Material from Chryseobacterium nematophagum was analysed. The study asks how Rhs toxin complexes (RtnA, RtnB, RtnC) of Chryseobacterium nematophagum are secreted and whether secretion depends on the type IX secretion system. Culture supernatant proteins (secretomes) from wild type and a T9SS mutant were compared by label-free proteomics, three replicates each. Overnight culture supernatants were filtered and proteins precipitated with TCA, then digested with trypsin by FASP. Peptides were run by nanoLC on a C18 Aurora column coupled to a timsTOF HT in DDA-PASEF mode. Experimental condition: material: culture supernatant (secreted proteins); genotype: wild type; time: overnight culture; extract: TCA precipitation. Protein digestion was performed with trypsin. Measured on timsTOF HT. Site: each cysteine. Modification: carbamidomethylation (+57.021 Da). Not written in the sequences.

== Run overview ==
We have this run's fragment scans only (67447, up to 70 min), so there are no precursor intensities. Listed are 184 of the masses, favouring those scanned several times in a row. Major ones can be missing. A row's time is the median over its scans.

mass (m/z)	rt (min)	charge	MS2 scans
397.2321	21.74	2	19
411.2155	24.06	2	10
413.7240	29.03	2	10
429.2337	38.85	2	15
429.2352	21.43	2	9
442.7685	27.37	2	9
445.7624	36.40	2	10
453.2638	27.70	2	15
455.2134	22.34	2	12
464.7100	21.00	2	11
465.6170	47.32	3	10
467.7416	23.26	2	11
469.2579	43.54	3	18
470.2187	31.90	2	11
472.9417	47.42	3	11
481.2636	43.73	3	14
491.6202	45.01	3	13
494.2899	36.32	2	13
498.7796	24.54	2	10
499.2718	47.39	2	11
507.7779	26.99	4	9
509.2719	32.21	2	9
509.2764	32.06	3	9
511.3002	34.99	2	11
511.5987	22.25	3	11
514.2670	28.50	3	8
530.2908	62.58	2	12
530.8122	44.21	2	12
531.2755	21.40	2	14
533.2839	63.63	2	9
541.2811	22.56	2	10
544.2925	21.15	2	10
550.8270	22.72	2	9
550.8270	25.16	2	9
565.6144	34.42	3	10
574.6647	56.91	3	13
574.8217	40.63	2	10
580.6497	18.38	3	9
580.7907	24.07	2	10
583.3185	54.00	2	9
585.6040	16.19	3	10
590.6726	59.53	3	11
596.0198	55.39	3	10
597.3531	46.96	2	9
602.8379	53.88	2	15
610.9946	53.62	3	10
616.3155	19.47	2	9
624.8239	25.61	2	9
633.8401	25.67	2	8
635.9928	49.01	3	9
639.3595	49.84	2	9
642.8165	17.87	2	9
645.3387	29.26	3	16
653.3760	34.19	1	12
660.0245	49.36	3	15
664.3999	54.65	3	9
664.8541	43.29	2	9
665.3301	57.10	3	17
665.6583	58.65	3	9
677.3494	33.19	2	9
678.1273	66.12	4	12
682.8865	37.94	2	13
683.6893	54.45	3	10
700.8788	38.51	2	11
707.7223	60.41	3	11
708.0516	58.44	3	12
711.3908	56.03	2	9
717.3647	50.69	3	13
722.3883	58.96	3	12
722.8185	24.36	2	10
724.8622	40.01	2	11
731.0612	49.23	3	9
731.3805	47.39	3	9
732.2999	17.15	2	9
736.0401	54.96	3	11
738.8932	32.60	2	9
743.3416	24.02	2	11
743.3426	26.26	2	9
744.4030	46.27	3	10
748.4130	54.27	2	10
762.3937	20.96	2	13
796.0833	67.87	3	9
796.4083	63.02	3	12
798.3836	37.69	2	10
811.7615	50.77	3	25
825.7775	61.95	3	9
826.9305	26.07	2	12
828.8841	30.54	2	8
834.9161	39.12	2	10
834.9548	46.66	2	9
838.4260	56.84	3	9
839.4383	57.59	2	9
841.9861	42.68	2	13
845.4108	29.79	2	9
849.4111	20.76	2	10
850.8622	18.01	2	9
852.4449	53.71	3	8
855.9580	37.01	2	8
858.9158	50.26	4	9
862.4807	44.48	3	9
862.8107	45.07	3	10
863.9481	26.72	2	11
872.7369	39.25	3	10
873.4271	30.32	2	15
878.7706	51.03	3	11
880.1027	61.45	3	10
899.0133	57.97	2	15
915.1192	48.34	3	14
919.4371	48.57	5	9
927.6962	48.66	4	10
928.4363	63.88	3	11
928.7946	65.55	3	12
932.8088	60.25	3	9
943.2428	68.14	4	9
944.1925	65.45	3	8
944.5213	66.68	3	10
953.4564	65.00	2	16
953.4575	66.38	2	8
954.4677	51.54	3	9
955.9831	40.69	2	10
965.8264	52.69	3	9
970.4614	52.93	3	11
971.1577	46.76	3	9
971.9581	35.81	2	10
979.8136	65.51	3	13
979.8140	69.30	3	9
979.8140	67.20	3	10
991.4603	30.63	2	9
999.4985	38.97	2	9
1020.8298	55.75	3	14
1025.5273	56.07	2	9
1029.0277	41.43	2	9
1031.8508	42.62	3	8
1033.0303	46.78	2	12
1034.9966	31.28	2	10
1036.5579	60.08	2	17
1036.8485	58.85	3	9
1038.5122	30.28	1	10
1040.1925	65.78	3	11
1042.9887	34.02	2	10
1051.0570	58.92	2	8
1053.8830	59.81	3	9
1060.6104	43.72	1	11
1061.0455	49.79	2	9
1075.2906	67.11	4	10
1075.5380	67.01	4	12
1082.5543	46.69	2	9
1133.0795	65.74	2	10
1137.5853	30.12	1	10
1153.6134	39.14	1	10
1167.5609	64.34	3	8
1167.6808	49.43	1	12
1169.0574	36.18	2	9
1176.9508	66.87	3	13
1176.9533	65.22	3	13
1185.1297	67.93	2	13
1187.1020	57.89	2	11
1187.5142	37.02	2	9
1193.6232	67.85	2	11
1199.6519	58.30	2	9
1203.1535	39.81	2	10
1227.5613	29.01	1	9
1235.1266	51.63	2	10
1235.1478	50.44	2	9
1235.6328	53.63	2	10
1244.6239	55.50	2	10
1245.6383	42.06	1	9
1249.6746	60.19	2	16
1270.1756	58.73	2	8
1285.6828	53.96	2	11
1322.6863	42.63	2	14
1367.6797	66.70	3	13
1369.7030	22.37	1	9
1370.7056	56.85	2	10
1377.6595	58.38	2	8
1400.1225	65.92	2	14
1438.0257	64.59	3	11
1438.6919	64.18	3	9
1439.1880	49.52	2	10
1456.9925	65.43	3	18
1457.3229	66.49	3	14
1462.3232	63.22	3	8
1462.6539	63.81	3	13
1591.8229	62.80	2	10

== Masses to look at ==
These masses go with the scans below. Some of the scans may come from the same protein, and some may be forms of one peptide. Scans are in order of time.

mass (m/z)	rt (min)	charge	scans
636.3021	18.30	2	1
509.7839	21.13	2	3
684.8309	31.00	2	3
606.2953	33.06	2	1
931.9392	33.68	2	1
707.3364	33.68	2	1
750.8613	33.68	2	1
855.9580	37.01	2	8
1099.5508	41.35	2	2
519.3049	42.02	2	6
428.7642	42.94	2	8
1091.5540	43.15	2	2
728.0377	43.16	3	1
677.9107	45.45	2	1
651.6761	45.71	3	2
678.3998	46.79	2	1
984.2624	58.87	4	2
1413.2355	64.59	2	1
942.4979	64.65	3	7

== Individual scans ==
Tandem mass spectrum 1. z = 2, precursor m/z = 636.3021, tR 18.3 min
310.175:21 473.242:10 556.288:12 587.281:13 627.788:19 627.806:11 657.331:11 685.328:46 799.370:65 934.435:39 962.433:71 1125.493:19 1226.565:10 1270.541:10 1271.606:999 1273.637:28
What it could be:
* RSPNTENYYK (prob. 99%)
Interpreted peaks: 1271.606 (precursor); 962.433 (b8); 799.370 (b7); 685.328 (b6); 934.435 (a8); 310.175 (y2); 627.788 (precursor-NH3 2+); 1125.493 (b9); 587.281 (y4); 556.288 (b5); 657.331 (a6); 473.242 (y3)

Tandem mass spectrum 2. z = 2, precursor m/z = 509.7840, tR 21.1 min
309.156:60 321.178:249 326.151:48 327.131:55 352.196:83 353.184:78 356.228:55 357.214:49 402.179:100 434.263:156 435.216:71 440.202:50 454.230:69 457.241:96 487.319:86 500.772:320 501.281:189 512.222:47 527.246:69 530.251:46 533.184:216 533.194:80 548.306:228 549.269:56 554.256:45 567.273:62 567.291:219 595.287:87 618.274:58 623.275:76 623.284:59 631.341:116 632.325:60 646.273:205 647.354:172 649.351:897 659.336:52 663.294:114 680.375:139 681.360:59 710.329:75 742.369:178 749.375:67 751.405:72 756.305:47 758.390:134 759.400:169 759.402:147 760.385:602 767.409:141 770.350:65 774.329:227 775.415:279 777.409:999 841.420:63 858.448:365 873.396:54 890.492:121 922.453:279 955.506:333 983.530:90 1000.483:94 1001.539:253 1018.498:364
What it could be:
* QIQTNLSSK (prob. 99%)
Interpreted peaks: 777.409 (y7); 649.351 (y6); 760.385 (y7-NH3); 500.772 (precursor-H2O 2+); 321.178 (y3); 548.306 (y5); 567.291 (b5-H2O); 759.400 (y7-H2O); 434.263 (y4); 767.409 (b7-H2O); 680.375 (b6-H2O); 890.492 (y8); 631.341 (y6-H2O); 457.241 (internal IQTN); 352.196 (b3-H2O); 353.184 (b3-NH3); 454.230 (b4-NH3); 632.325 (y6-NH3); 681.360 (b6-NH3)

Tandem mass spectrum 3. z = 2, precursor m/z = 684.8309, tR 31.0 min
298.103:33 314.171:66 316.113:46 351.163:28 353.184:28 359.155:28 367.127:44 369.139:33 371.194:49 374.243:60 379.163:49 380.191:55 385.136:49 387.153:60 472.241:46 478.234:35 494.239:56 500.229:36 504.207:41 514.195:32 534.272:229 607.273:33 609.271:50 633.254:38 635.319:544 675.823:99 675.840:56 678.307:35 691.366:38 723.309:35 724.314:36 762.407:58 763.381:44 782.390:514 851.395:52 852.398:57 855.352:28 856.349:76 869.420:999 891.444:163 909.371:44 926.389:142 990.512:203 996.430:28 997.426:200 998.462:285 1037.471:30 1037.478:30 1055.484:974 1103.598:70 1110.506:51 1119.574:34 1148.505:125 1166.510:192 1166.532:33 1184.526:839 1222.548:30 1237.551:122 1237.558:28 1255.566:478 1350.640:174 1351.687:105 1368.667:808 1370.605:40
What it could be:
* IAEGESFTCNIK (prob. 99%)
Interpreted peaks: 869.420 (y7); 1055.484 (y9); 1184.526 (y10); 635.319 (y5); 782.390 (y6); 1255.566 (y11); 998.462 (y8); 534.272 (y4); 1166.510 (y10-H2O); 1237.551 (y11-H2O); 675.823 (precursor-H2O 2+); 314.171 (b3); 387.153 (internal AEGE); 374.243 (y3); 852.398 (y7-NH3); 371.194 (b4); 316.113 (internal EGE); 298.103 (internal EGE-H2O); 1222.548 (b11); 1037.471 (y9-H2O); 353.184 (b4-H2O)
Likely interfering peptide: EHLVEATNTEVK [z=2] - 380.191 (b3); 691.366 (y6); 891.444 (y8); 990.512 (y9); 1103.598 (y10)

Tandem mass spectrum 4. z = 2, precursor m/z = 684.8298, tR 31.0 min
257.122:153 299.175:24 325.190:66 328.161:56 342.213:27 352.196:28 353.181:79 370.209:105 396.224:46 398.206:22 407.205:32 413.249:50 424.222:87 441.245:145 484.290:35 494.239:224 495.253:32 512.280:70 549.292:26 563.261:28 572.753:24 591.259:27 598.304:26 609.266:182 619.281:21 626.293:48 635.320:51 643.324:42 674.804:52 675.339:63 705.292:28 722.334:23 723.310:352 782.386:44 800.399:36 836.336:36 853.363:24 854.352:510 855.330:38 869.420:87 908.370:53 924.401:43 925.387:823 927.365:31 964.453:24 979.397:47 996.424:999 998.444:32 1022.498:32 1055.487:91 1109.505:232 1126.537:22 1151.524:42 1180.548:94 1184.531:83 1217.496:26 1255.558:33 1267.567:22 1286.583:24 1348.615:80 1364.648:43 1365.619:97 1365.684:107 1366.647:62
Same precursor as scan 3 and at about the same time. Shared peaks include that scan's y5, y6, y7, y9, y10 and y11.
What it could be:
* IAEGESFTCNIK (prob. 90%)
Interpreted peaks: 1055.487 (y9); 869.420 (y7); 1184.531 (y10); 353.181 (b4-H2O); 635.320 (y5); 782.386 (y6); 1255.558 (y11); 619.281 (y11-H2O 2+)

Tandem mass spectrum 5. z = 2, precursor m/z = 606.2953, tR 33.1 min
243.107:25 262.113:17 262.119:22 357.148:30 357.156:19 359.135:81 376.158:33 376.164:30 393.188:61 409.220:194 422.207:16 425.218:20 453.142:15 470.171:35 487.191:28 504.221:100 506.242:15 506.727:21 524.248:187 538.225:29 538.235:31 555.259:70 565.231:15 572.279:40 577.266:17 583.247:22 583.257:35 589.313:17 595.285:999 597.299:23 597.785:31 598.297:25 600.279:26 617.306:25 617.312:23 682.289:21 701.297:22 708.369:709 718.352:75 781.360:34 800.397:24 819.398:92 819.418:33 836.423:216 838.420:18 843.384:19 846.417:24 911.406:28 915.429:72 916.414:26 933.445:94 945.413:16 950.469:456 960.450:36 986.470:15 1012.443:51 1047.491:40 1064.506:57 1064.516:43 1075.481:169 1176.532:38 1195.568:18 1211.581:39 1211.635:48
What it could be:
* FNNQIADFSR (prob. 99%)
Interpreted peaks: 595.285 (y5); 708.369 (y6); 950.469 (y8); 836.423 (y7); 409.220 (y3); 524.248 (y4); 504.221 (b4); 933.445 (y8-NH3); 819.398 (y7-NH3); 359.135 (b3-NH3); 1064.516 (y9); 1047.491 (y9-NH3); 1211.581 (precursor); 597.785 (precursor-NH3 2+); 376.164 (b3); 487.191 (b4-NH3); 600.279 (b5-NH3); 243.107 (internal NQ); 617.306 (b5); 262.119 (b2); 357.156 (internal NNQ); 589.313 (a5); 506.242 (y4-H2O)

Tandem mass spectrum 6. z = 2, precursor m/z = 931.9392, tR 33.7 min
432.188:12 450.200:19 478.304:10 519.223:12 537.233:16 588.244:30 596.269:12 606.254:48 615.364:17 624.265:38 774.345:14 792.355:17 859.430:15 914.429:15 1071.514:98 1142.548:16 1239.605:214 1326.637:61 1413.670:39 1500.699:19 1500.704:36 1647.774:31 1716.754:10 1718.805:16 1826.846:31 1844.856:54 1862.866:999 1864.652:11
What it could be:
* GSAFSSSPAPDEDHFAIK (prob. 99%)
Interpreted peaks: 1862.866 (precursor); 1239.605 (y11); 1071.514 (y9); 1326.637 (y12); 606.254 (b7-H2O); 1413.670 (y13); 624.265 (b7); 1647.774 (y15); 450.200 (b5); 1500.699 (y14); 615.364 (y5); 792.355 (b9); 1142.548 (y10); 537.233 (b6); 1718.805 (y16); 859.430 (y7); 774.345 (b9-H2O); 432.188 (b5-H2O); 519.223 (b6-H2O); 596.269 (a7); 1716.754 (b17); 478.304 (y4)

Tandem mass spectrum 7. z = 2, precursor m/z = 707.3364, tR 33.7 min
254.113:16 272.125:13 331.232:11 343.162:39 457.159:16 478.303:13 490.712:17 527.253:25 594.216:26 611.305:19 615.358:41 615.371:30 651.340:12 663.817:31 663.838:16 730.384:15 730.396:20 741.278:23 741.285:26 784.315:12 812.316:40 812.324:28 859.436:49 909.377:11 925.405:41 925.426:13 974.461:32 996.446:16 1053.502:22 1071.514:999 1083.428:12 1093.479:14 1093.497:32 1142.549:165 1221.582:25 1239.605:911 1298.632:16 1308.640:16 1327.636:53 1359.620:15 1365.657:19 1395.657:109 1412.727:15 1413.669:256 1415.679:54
Compared with scan 6, this peptide measures about 449.21 Da lighter. The peaks in common include scan 6's y4, y5, y7, y9, y10 and y11.
What it could be:
* SSPAPDEDHFAIK (prob. 99%)
Interpreted peaks: 1071.514 (y9); 1239.605 (y11); 1413.669 (precursor); 1142.549 (y10); 859.436 (y7); 615.358 (y5); 343.162 (b4); 974.461 (y8); 663.817 (y12 2+); 741.285 (internal PDEDHF); 594.216 (internal PDEDH); 1221.582 (y11-H2O); 527.253 (y9-H2O 2+); 1053.502 (y9-H2O); 611.305 (y11-H2O 2+); 254.113 (b3-H2O); 1308.640 (y12-H2O); 457.159 (internal PDED); 730.384 (y6); 478.303 (y4); 272.125 (b3); 1083.428 (b10); 331.232 (y3)

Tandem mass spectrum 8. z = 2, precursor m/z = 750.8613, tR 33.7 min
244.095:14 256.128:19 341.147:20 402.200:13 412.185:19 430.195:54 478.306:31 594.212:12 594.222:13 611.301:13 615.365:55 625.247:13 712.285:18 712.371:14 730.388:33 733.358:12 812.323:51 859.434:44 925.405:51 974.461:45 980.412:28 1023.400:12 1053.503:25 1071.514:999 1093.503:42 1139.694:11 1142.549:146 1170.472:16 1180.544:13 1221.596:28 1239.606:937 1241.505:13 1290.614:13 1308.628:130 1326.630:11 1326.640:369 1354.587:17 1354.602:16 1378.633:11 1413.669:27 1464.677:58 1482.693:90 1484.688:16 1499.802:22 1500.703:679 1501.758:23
Compared with scan 7, the neutral mass is about 87.05 Da heavier. Recurring here: that scan's y4, y5, y6, y7, y8, y9, y10 and y11. Shifted by that mass: scan 7's b10 to 1170.472 (b11 here).
What it could be:
* SSSPAPDEDHFAIK (prob. 99%)
Interpreted peaks: 1071.514 (y9); 1239.606 (y11); 1500.703 (precursor); 1142.549 (y10); 1308.628 (y12-H2O); 615.365 (y5); 430.195 (b5); 974.461 (y8); 859.434 (y7); 730.388 (y6); 478.306 (y4); 1221.596 (y11-H2O); 1413.669 (y13); 1053.503 (y9-H2O); 341.147 (b4-H2O); 412.185 (b5-H2O); 256.128 (internal SPA); 1354.587 (b13); 1170.472 (b11); 244.095 (b3-H2O); 712.371 (y6-H2O); 625.247 (internal PAPDED); 611.301 (y11-H2O 2+); 402.200 (a5); 1241.505 (b12); 1023.400 (b10); 1326.630 (y12)

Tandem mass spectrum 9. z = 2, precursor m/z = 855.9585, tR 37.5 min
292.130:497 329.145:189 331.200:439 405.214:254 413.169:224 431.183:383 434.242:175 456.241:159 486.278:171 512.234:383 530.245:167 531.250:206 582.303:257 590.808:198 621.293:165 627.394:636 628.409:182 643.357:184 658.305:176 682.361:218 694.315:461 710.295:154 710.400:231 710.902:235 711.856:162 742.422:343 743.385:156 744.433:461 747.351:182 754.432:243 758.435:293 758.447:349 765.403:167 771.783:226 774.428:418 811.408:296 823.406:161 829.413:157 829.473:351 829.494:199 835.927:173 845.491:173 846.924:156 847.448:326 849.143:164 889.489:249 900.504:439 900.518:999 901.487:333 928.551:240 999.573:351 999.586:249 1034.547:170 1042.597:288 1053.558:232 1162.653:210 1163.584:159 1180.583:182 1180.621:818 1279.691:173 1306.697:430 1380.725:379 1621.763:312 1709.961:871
What it could be:
* YQLGSYVGVGIKDPSK (prob. 99%)
Interpreted peaks: 900.518 (y9); 292.130 (b2); 694.315 (b6-H2O); 744.433 (y7); 331.200 (y3); 1306.697 (y13); 774.428 (y15 2+); 1380.725 (b13); 847.448 (precursor-NH3 2+); 811.408 (b7); 405.214 (b3); 999.586 (y10); 710.902 (y14 2+ isotope); 710.400 (y14 2+); 1162.653 (y11)
Likely interfering peptide: ISETVQYFDGLGRPK [z=2] - 627.394 (y6); 742.422 (y7); 889.489 (y8); 1180.621 (y10); 1279.691 (y11)

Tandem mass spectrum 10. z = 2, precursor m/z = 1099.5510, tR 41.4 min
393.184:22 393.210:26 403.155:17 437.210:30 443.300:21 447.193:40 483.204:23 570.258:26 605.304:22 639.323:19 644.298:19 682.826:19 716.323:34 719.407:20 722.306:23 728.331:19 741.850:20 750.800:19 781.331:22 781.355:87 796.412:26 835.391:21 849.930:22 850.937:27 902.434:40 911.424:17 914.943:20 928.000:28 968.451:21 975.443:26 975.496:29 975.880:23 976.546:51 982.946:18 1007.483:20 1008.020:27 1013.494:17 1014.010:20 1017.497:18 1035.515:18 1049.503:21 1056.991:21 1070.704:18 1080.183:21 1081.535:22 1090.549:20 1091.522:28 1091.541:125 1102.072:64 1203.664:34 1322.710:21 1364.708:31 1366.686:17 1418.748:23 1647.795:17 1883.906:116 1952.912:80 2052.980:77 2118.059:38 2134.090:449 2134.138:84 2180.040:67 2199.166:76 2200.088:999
What it could be:
* IAEGESFTCNIKENVLM(+15.99)VK (prob. 90%)
Interpreted peaks: 1952.912 (b17); 976.546 (y8); 716.323 (b7-H2O); 1203.664 (y10); 393.210 (y3); 849.930 (y14 2+); 835.391 (b8); 968.451 (b17-NH3 2+); 1090.549 (precursor-H2O 2+); 719.407 (y6); 1007.483 (y17 2+); 1017.497 (b18-H2O 2+)

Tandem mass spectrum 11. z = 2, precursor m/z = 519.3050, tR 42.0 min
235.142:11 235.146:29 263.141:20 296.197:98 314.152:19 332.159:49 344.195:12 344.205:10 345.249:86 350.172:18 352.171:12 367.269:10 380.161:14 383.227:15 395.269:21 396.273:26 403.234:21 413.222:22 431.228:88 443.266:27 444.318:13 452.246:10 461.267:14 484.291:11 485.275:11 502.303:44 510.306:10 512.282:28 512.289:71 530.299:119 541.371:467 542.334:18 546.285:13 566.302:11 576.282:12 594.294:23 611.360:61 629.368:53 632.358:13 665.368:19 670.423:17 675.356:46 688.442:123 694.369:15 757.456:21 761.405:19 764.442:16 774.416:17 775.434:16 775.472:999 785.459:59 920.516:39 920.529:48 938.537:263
What it could be:
* VYSFPVVVK (prob. 99%)
Interpreted peaks: 775.472 (y7); 541.371 (y5); 938.537 (y8); 688.442 (y6); 296.197 (internal PVV); 431.228 (internal SFPV); 345.249 (y3); 332.159 (b3-H2O); 920.529 (y8-H2O); 675.356 (b6-H2O); 235.146 (a2); 443.266 (internal FPVV); 594.294 (b5); 395.269 (internal PVVV); 757.456 (y7-H2O); 263.141 (b2); 350.172 (b3); 774.416 (b7-H2O); 444.318 (y4); 576.282 (b5-H2O); 344.195 (internal FPV); 566.302 (a5); 510.306 (precursor-H2O 2+)

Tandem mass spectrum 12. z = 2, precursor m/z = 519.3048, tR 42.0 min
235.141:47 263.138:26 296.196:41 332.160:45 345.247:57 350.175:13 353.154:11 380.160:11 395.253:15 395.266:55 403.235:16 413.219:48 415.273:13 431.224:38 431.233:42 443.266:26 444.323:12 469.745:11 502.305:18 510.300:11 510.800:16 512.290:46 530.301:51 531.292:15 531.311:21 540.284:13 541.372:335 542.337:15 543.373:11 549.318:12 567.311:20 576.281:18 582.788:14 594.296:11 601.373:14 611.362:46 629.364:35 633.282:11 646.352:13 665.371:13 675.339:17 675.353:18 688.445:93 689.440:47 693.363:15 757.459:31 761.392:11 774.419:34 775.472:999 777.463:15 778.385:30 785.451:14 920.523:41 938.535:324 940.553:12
Same precursor as scan 11 and at about the same time. Recurring here: scan 11's b3, b5, y3, y4, y5, y6, y7 and y8.
What it could be:
* VYSFPVVVK (prob. 99%)
Interpreted peaks: 775.472 (y7); 541.372 (y5); 938.535 (y8); 688.445 (y6); 345.247 (y3); 395.266 (internal PVVV); 235.141 (a2); 332.160 (b3-H2O); 431.233 (internal SFPV); 920.523 (y8-H2O); 296.196 (internal PVV); 774.419 (b7-H2O); 757.459 (y7-H2O); 263.138 (b2); 443.266 (internal FPVV); 675.353 (b6-H2O); 576.281 (b5-H2O); 510.800 (precursor-NH3 2+); 693.363 (b6); 665.371 (a6); 350.175 (b3); 444.323 (y4); 594.296 (b5); 510.300 (precursor-H2O 2+)

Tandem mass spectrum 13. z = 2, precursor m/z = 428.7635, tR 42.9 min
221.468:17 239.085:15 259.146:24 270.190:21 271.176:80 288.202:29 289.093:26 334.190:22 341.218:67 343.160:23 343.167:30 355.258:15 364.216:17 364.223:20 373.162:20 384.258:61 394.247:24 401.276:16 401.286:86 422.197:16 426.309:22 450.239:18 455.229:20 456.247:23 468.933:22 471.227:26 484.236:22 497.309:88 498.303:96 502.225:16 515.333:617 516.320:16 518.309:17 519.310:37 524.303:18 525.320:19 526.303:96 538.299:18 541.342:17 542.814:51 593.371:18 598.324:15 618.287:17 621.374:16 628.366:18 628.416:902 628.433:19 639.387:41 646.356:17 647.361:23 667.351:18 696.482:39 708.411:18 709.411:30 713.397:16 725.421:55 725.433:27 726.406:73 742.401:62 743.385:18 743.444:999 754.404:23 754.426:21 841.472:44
What it could be:
* LDLNLIR (prob. 99%)
Interpreted peaks: 743.444 (y6); 628.416 (y5); 515.333 (y4); 498.303 (y4-NH3); 401.286 (y3); 271.176 (y2-NH3); 341.218 (internal LNL); 384.258 (y3-NH3); 288.202 (y2); 725.433 (y6-H2O); 343.160 (internal DLN); 456.247 (b4)

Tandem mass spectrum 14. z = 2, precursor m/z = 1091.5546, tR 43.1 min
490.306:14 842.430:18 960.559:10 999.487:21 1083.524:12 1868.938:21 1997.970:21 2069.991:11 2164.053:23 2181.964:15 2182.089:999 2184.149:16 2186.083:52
What it could be:
* IAEGESFTCNIKENVLMVK (prob. 60%)
Interpreted peaks: 2182.089 (precursor); 1997.970 (y17); 999.487 (y17 2+); 1868.938 (y16); 490.306 (y4); 960.559 (y8)

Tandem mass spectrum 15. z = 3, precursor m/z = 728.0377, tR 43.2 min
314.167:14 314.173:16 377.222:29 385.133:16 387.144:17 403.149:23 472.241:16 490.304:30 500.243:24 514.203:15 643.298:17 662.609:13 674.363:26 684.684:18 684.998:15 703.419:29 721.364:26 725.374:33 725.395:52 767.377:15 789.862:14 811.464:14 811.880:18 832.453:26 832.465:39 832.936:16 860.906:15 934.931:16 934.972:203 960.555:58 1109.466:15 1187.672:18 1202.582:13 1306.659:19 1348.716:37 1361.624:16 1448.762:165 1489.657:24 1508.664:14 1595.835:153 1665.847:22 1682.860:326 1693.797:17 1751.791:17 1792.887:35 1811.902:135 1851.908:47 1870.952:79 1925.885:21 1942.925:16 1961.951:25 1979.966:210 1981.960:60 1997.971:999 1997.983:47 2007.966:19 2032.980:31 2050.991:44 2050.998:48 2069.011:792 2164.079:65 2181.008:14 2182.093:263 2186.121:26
Compared with scan 10, this peptide measures about 16.00 Da lighter. Moved by the same mass: that scan's y3 to 377.222, y6 to 703.419, y8 to 960.555, y10 to 1187.672.
What it could be:
* IAEGESFTCNIKENVLMVK (prob. 99%)
Interpreted peaks: 1997.971 (y17); 2069.011 (y18); 1682.860 (y14); 2182.093 (precursor); 1979.966 (y17-H2O); 934.972 (y16 2+); 1448.762 (y12); 1595.835 (y13); 1811.902 (y15); 960.555 (y8); 1851.908 (y16-NH3); 2050.991 (y18-H2O); 832.465 (y7); 490.304 (y4); 703.419 (y6); 377.222 (y3); 674.363 (y11 2+); 500.243 (b5); 403.149 (internal EGES); 1665.847 (y14-NH3); 1187.672 (y10); 314.173 (b3); 832.936 (y14-H2O 2+); 472.241 (a5); 1109.466 (b10)

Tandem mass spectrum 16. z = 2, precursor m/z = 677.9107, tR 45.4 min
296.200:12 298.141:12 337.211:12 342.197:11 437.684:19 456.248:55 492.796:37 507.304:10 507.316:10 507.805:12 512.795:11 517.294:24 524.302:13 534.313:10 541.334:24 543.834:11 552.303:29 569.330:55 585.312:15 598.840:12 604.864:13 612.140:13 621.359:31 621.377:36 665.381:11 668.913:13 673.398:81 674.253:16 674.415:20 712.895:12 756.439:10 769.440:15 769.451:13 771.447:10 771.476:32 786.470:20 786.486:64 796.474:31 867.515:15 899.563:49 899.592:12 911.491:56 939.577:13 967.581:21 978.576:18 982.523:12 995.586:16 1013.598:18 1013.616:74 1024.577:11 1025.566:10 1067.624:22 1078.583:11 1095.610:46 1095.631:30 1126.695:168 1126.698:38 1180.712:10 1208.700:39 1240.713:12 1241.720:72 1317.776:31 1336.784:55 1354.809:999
Relative to scan 13, this peptide measures about 498.29 Da heavier. Shared peaks include scan 13's b4. Shifted by that mass: scan 13's y2 to 786.486 (y6 here), y3 to 899.563 (y7 here), y4 to 1013.616 (y8 here), y5 to 1126.695 (y9 here), y6 to 1241.720 (y10 here).
What it could be:
* LDLNLIREQLK (prob. 99%)
Interpreted peaks: 1354.809 (precursor); 1126.695 (y9); 673.398 (y5); 1013.616 (y8); 1241.720 (y10); 786.486 (y6); 456.248 (b4); 569.330 (b5); 899.563 (y7); 1095.610 (b9); 1208.700 (b10); 621.359 (y10 2+); 552.303 (b5-NH3); 541.334 (a5); 517.294 (y4); 1067.624 (a9); 995.586 (y8-H2O); 668.913 (precursor-H2O 2+); 604.864 (b10 2+); 769.451 (y6-NH3); 507.805 (y8 2+ isotope); 342.197 (b3); 665.381 (b6-NH3); 1078.583 (b9-NH3); 507.304 (y8 2+); 1180.712 (a10)

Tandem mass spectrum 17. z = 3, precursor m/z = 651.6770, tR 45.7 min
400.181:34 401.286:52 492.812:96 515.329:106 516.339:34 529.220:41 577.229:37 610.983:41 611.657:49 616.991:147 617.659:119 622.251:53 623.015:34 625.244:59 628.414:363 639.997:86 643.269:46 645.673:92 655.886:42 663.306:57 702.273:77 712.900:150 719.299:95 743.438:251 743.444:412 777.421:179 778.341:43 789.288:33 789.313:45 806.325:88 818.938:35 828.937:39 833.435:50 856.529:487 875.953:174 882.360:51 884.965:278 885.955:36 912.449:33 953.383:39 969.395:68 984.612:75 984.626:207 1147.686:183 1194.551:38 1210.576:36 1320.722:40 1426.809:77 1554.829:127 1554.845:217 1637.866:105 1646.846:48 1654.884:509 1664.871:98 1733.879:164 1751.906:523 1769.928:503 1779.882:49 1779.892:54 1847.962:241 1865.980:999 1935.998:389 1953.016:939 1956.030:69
Relative to scan 13, the neutral mass is about 1096.50 Da heavier. The peaks in common include that scan's y3, y4, y5 and y6.
What it could be:
* SPNTENYYKLDLNLIR (prob. 99%)
Interpreted peaks: 1865.980 (y15); 1953.016 (precursor); 1751.906 (y14-NH3); 1654.884 (y13); 856.529 (y7); 743.444 (y6); 628.414 (y5); 884.965 (y14 2+); 1847.962 (y15-H2O); 984.626 (y8); 1147.686 (y9); 777.421 (y12 2+); 875.953 (y14-H2O 2+); 712.900 (y11 2+); 515.329 (y4); 1637.866 (y13-NH3); 492.812 (y8 2+); 719.299 (internal PNTENY); 645.673 (precursor-H2O 3+); 806.325 (b7); 969.395 (b8); 663.306 (b11 2+); 401.286 (y3); 643.269 (b6); 789.313 (b7-NH3); 778.341 (a7); 655.886 (y10 2+); 529.220 (b5); 1210.576 (b10); 818.938 (y13-H2O 2+); 400.181 (b4)

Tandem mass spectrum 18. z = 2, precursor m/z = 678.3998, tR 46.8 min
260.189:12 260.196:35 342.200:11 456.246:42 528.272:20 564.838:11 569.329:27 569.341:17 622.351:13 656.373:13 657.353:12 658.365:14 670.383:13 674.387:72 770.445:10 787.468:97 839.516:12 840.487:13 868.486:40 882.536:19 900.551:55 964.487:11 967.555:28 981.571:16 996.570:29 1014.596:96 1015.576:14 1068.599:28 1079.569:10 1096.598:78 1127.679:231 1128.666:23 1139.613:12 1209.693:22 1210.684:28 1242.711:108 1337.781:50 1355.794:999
Relative to scan 16, the neutral mass is about 0.98 Da heavier. Shared peaks include that scan's b3, b4 and b5. Moved by the same mass: that scan's b9 to 1096.598, b10 to 1209.693, y5 to 674.387, y6 to 787.468, y7 to 900.551.
What it could be:
* LDLNLIREQ(+0.98)LK (prob. 99%)
Interpreted peaks: 1355.794 (precursor); 1127.679 (y9); 1242.711 (y10); 787.468 (y6); 1014.596 (y8); 1096.598 (b9); 674.387 (y5); 900.551 (y7); 456.246 (b4); 260.196 (y2); 967.555 (b8); 1068.599 (a9); 569.329 (b5); 1209.693 (b10); 882.536 (y7-H2O); 656.373 (y5-H2O); 657.353 (y5-NH3); 342.200 (b3); 1079.569 (b9-NH3); 770.445 (y6-NH3)

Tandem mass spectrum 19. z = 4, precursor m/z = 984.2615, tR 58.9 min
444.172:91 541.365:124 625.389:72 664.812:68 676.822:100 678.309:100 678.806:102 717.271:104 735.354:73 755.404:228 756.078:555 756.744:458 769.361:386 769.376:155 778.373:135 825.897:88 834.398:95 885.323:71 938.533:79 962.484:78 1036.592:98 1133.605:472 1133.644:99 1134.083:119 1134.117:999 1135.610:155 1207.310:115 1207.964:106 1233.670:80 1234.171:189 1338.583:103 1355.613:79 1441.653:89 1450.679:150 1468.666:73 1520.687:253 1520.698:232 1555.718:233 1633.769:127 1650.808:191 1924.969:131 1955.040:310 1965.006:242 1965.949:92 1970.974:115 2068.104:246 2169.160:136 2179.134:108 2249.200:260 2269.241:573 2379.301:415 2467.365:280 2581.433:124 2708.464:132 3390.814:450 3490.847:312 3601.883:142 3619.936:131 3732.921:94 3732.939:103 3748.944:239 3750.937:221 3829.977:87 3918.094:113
What it could be:
* NAEETGDNAKPVEISLPTLNGEVENFKVYSFPVVVK (prob. 90%)
Interpreted peaks: 1134.117 (y20 2+ isotope); 756.078 (y20 3+); 1133.605 (y20 2+); 2379.301 (y21); 769.361 (b15-H2O 2+); 3490.847 (y32); 1955.040 (y17); 2249.200 (y20-NH3); 2068.104 (y18); 3748.944 (y34); 1555.718 (b15); 1650.808 (b16-H2O); 1234.171 (y22 2+ isotope); 1450.679 (b14-H2O); 3601.883 (y33-H2O); 2169.160 (y19); 778.373 (b15 2+); 2708.464 (y24); 3619.936 (y33); 541.365 (y5); 1207.310 (y33 3+); 717.271 (b7); 1338.583 (b13-NH3); 678.806 (b13 2+ isotope); 678.309 (b13 2+); 444.172 (b4); 825.897 (b16-H2O 2+); 1233.670 (y22 2+); 1355.613 (b13); 938.533 (y8); 1468.666 (b14); 885.323 (b9-NH3)

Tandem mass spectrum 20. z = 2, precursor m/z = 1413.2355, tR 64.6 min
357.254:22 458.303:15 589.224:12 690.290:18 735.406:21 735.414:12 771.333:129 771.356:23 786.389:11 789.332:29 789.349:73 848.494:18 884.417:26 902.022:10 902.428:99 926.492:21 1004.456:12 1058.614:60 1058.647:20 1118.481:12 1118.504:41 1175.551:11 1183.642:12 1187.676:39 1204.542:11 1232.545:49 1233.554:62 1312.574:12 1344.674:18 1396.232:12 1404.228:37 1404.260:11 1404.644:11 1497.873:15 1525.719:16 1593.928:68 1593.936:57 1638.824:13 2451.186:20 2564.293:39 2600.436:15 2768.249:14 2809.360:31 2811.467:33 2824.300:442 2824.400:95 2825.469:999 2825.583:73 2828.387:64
What it could be:
* DCLAETVITN(+0.98)NPPVIEPLINYTIPK (prob. 90%)
Interpreted peaks: 2825.469 (precursor); 771.333 (b7-H2O); 902.428 (b8); 789.349 (b7); 1593.928 (y14); 1233.554 (b11 isotope); 1058.614 (y9); 1232.545 (b11); 1118.504 (b10); 2564.293 (b23-H2O); 1187.676 (y10); 1404.228 (precursor-H2O 2+); 884.417 (b8-H2O); 357.254 (y3); 735.406 (y6); 2451.186 (b22-H2O); 848.494 (y7); 1525.719 (b14); 458.303 (y4); 1638.824 (b15); 1183.642 (y21 2+); 589.224 (b5); 1312.574 (b12-NH3)

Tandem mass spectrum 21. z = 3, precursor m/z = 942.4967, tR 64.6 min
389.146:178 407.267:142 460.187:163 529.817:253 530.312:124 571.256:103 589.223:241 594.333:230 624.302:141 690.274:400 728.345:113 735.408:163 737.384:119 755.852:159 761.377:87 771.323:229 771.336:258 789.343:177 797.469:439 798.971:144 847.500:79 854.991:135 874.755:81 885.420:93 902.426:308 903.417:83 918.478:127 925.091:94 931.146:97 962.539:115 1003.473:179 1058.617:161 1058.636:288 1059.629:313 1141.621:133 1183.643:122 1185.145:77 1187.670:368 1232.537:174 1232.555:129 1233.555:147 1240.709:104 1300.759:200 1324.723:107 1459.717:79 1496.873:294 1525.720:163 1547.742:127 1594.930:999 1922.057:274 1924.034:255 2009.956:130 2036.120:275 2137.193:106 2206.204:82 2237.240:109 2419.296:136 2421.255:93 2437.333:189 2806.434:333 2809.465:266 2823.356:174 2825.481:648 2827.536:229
Same neutral mass as scan 20, at another charge and at about the same time. A modification may sit on another residue here, which would move the fragments between the two sites. The peaks in common include scan 20's b7, b8, b11, b14, y6, y9, y10 and y21 2+.
What it could be:
* DCLAETVITNN(+0.98)PPVIEPLINYTIPK (prob. 70%)
* DCLAETVITN(+0.98)NPPVIEPLINYTIPK (prob. 25%)
Interpreted peaks (top candidate): 2825.481 (precursor); 797.469 (y14 2+); 690.274 (b6); 1187.670 (y10); 902.426 (b8); 1496.873 (y13); 771.336 (b7-H2O); 1924.034 (y17); 529.817 (y9 2+); 589.223 (b5); 594.333 (y10 2+); 1300.759 (y11); 2437.333 (y22); 1003.473 (b9); 389.146 (b3); 789.343 (b7); 460.187 (b4); 735.408 (y6); 1525.720 (b14); 1058.617 (y9); 1233.555 (b11 isotope); 407.267 (internal PPVI); 2419.296 (y22-H2O); 854.991 (y15 2+); 1232.555 (b11); 1183.643 (y21 2+); 962.539 (y17 2+); 2237.240 (y20)

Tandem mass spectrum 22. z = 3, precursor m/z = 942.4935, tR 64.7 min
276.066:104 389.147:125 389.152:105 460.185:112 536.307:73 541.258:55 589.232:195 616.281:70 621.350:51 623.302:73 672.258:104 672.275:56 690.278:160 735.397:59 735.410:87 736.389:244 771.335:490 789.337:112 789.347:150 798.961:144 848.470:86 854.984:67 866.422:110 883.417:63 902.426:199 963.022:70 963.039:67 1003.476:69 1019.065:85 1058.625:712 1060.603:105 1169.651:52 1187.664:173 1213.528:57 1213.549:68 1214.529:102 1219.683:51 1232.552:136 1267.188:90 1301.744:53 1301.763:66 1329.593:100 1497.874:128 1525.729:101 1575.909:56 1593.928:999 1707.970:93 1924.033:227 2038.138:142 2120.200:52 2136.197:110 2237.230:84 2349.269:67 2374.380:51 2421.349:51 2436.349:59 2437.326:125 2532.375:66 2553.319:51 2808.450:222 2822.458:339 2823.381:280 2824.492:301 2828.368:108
The same neutral mass as scan 20, at another charge and at about the same time. A modification may sit on another residue here, which would move the fragments between the two sites. Recurring here: that scan's b7, b8, b11, b14, y6, y9, y10 and y14.
What it could be:
* DCLAETVITNN(+0.98)PPVIEPLINYTIPK (prob. 80%)
* DCLAETVITN(+0.98)NPPVIEPLINYTIPK (prob. 15%)
Interpreted peaks (top candidate): 1593.928 (y14); 1058.625 (y9); 771.335 (b7-H2O); 1924.033 (y17); 902.426 (b8); 589.232 (b5); 1187.664 (y10); 690.278 (b6); 789.347 (b7); 1232.552 (b11); 389.147 (b3); 2437.326 (y22); 460.185 (b4); 2136.197 (y19); 276.066 (b2); 672.258 (b6-H2O); 1214.529 (b11-H2O); 1525.729 (b14); 1329.593 (b12); 1267.188 (y23-NH3 2+); 1019.065 (y18 2+); 2237.230 (y20); 536.307 (internal PPVIE); 1003.476 (b9); 854.984 (y15 2+); 2349.269 (y21-NH3); 2532.375 (y23-H2O); 735.397 (y6); 1575.909 (y14-H2O); 1169.651 (y10-H2O); 621.350 (y5)

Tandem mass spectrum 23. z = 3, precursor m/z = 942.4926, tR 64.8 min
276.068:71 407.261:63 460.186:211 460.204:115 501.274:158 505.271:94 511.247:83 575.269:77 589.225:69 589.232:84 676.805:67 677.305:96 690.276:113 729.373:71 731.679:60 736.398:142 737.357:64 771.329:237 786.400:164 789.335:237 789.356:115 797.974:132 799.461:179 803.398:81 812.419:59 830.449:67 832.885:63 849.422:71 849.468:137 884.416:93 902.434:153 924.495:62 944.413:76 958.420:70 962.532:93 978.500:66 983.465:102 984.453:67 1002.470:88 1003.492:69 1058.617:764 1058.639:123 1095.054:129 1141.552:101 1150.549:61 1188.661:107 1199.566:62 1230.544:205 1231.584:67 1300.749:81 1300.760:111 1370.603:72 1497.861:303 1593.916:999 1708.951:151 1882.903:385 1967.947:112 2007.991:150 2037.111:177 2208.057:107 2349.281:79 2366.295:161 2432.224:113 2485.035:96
The same neutral mass as scan 20, at another charge and at about the same time. A modification may sit on another residue here, which would move the fragments between the two sites. Shared peaks include scan 20's b5, b7 and b8.
What it could be:
* DCLAETVITNNPPVIEPLIN(+0.98)YTIPK (prob. 90%)
Interpreted peaks: 1497.861 (y13); 771.329 (b7-H2O); 789.335 (b7); 460.186 (b4); 2037.111 (y18); 2366.295 (y21); 902.434 (b8); 1708.951 (y15); 736.398 (y6); 849.468 (y7); 797.974 (y14 2+); 690.276 (b6); 1188.661 (y10); 505.271 (internal LIN(+0.98)Y); 962.532 (y17 2+); 884.416 (b8-H2O); 589.232 (b5); 2349.281 (y21-NH3); 276.068 (b2); 1003.492 (b9); 1231.584 (b11)

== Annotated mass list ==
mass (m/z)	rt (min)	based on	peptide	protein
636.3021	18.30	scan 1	RSPNTENYYK	T9SS C-terminal target domain-containing protein (A0A3M7L7U5)
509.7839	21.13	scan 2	QIQTNLSSK	T9SS C-terminal target domain-containing protein (A0A3M7L7U5)
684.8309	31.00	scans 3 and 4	IAEGESFTCNIK	T9SS C-terminal target domain-containing protein (A0A3M7L7U5)
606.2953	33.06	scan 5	FNNQIADFSR	T9SS C-terminal target domain-containing protein (A0A3M7L7U5)
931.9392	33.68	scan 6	GSAFSSSPAPDEDHFAIK	T9SS C-terminal target domain-containing protein (A0A3M7L7U5)
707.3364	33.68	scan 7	SSPAPDEDHFAIK	T9SS C-terminal target domain-containing protein (A0A3M7L7U5)
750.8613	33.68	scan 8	SSSPAPDEDHFAIK	T9SS C-terminal target domain-containing protein (A0A3M7L7U5)
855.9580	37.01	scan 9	YQLGSYVGVGIKDPSK	T9SS C-terminal target domain-containing protein (A0A3M7L7U5)
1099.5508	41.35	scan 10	IAEGESFTCNIKENVLM(+15.99)VK	T9SS C-terminal target domain-containing protein (A0A3M7L7U5)
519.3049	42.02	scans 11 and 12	VYSFPVVVK	T9SS C-terminal target domain-containing protein (A0A3M7L7U5)
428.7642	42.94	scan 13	LDLNLIR	T9SS C-terminal target domain-containing protein (A0A3M7L7U5)
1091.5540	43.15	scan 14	IAEGESFTCNIKENVLMVK (uncertain)	T9SS C-terminal target domain-containing protein (A0A3M7L7U5), if the peptide is right
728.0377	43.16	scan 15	IAEGESFTCNIKENVLMVK	T9SS C-terminal target domain-containing protein (A0A3M7L7U5)
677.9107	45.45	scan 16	LDLNLIREQLK	T9SS C-terminal target domain-containing protein (A0A3M7L7U5)
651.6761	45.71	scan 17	SPNTENYYKLDLNLIR	T9SS C-terminal target domain-containing protein (A0A3M7L7U5)
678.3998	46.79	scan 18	LDLNLIREQ(+0.98)LK	T9SS C-terminal target domain-containing protein (A0A3M7L7U5)
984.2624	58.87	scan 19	NAEETGDNAKPVEISLPTLNGEVENFKVYSFPVVVK	T9SS C-terminal target domain-containing protein (A0A3M7L7U5)
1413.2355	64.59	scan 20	DCLAETVITN(+0.98)NPPVIEPLINYTIPK	T9SS C-terminal target domain-containing protein (A0A3M7L7U5)
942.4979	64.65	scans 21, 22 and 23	DCLAETVITNNPPVIEPLIN(+0.98)YTIPK	T9SS C-terminal target domain-containing protein (A0A3M7L7U5)

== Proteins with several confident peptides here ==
- Scans 1, 2, 3, 4, 5, 6, 7, 8, 9, 10, 11, 12, 13, 15, 16, 17, 18, 19, 20, 21, 22 and 23: 15 peptides of T9SS C-terminal target domain-containing protein (D1632_17435, A0A3M7L7U5). These scans cover residues 29-85, 91-106, 147-165, 177-186, 318-335 and 396-429 of its 965 residues. Scan 14 may belong here too.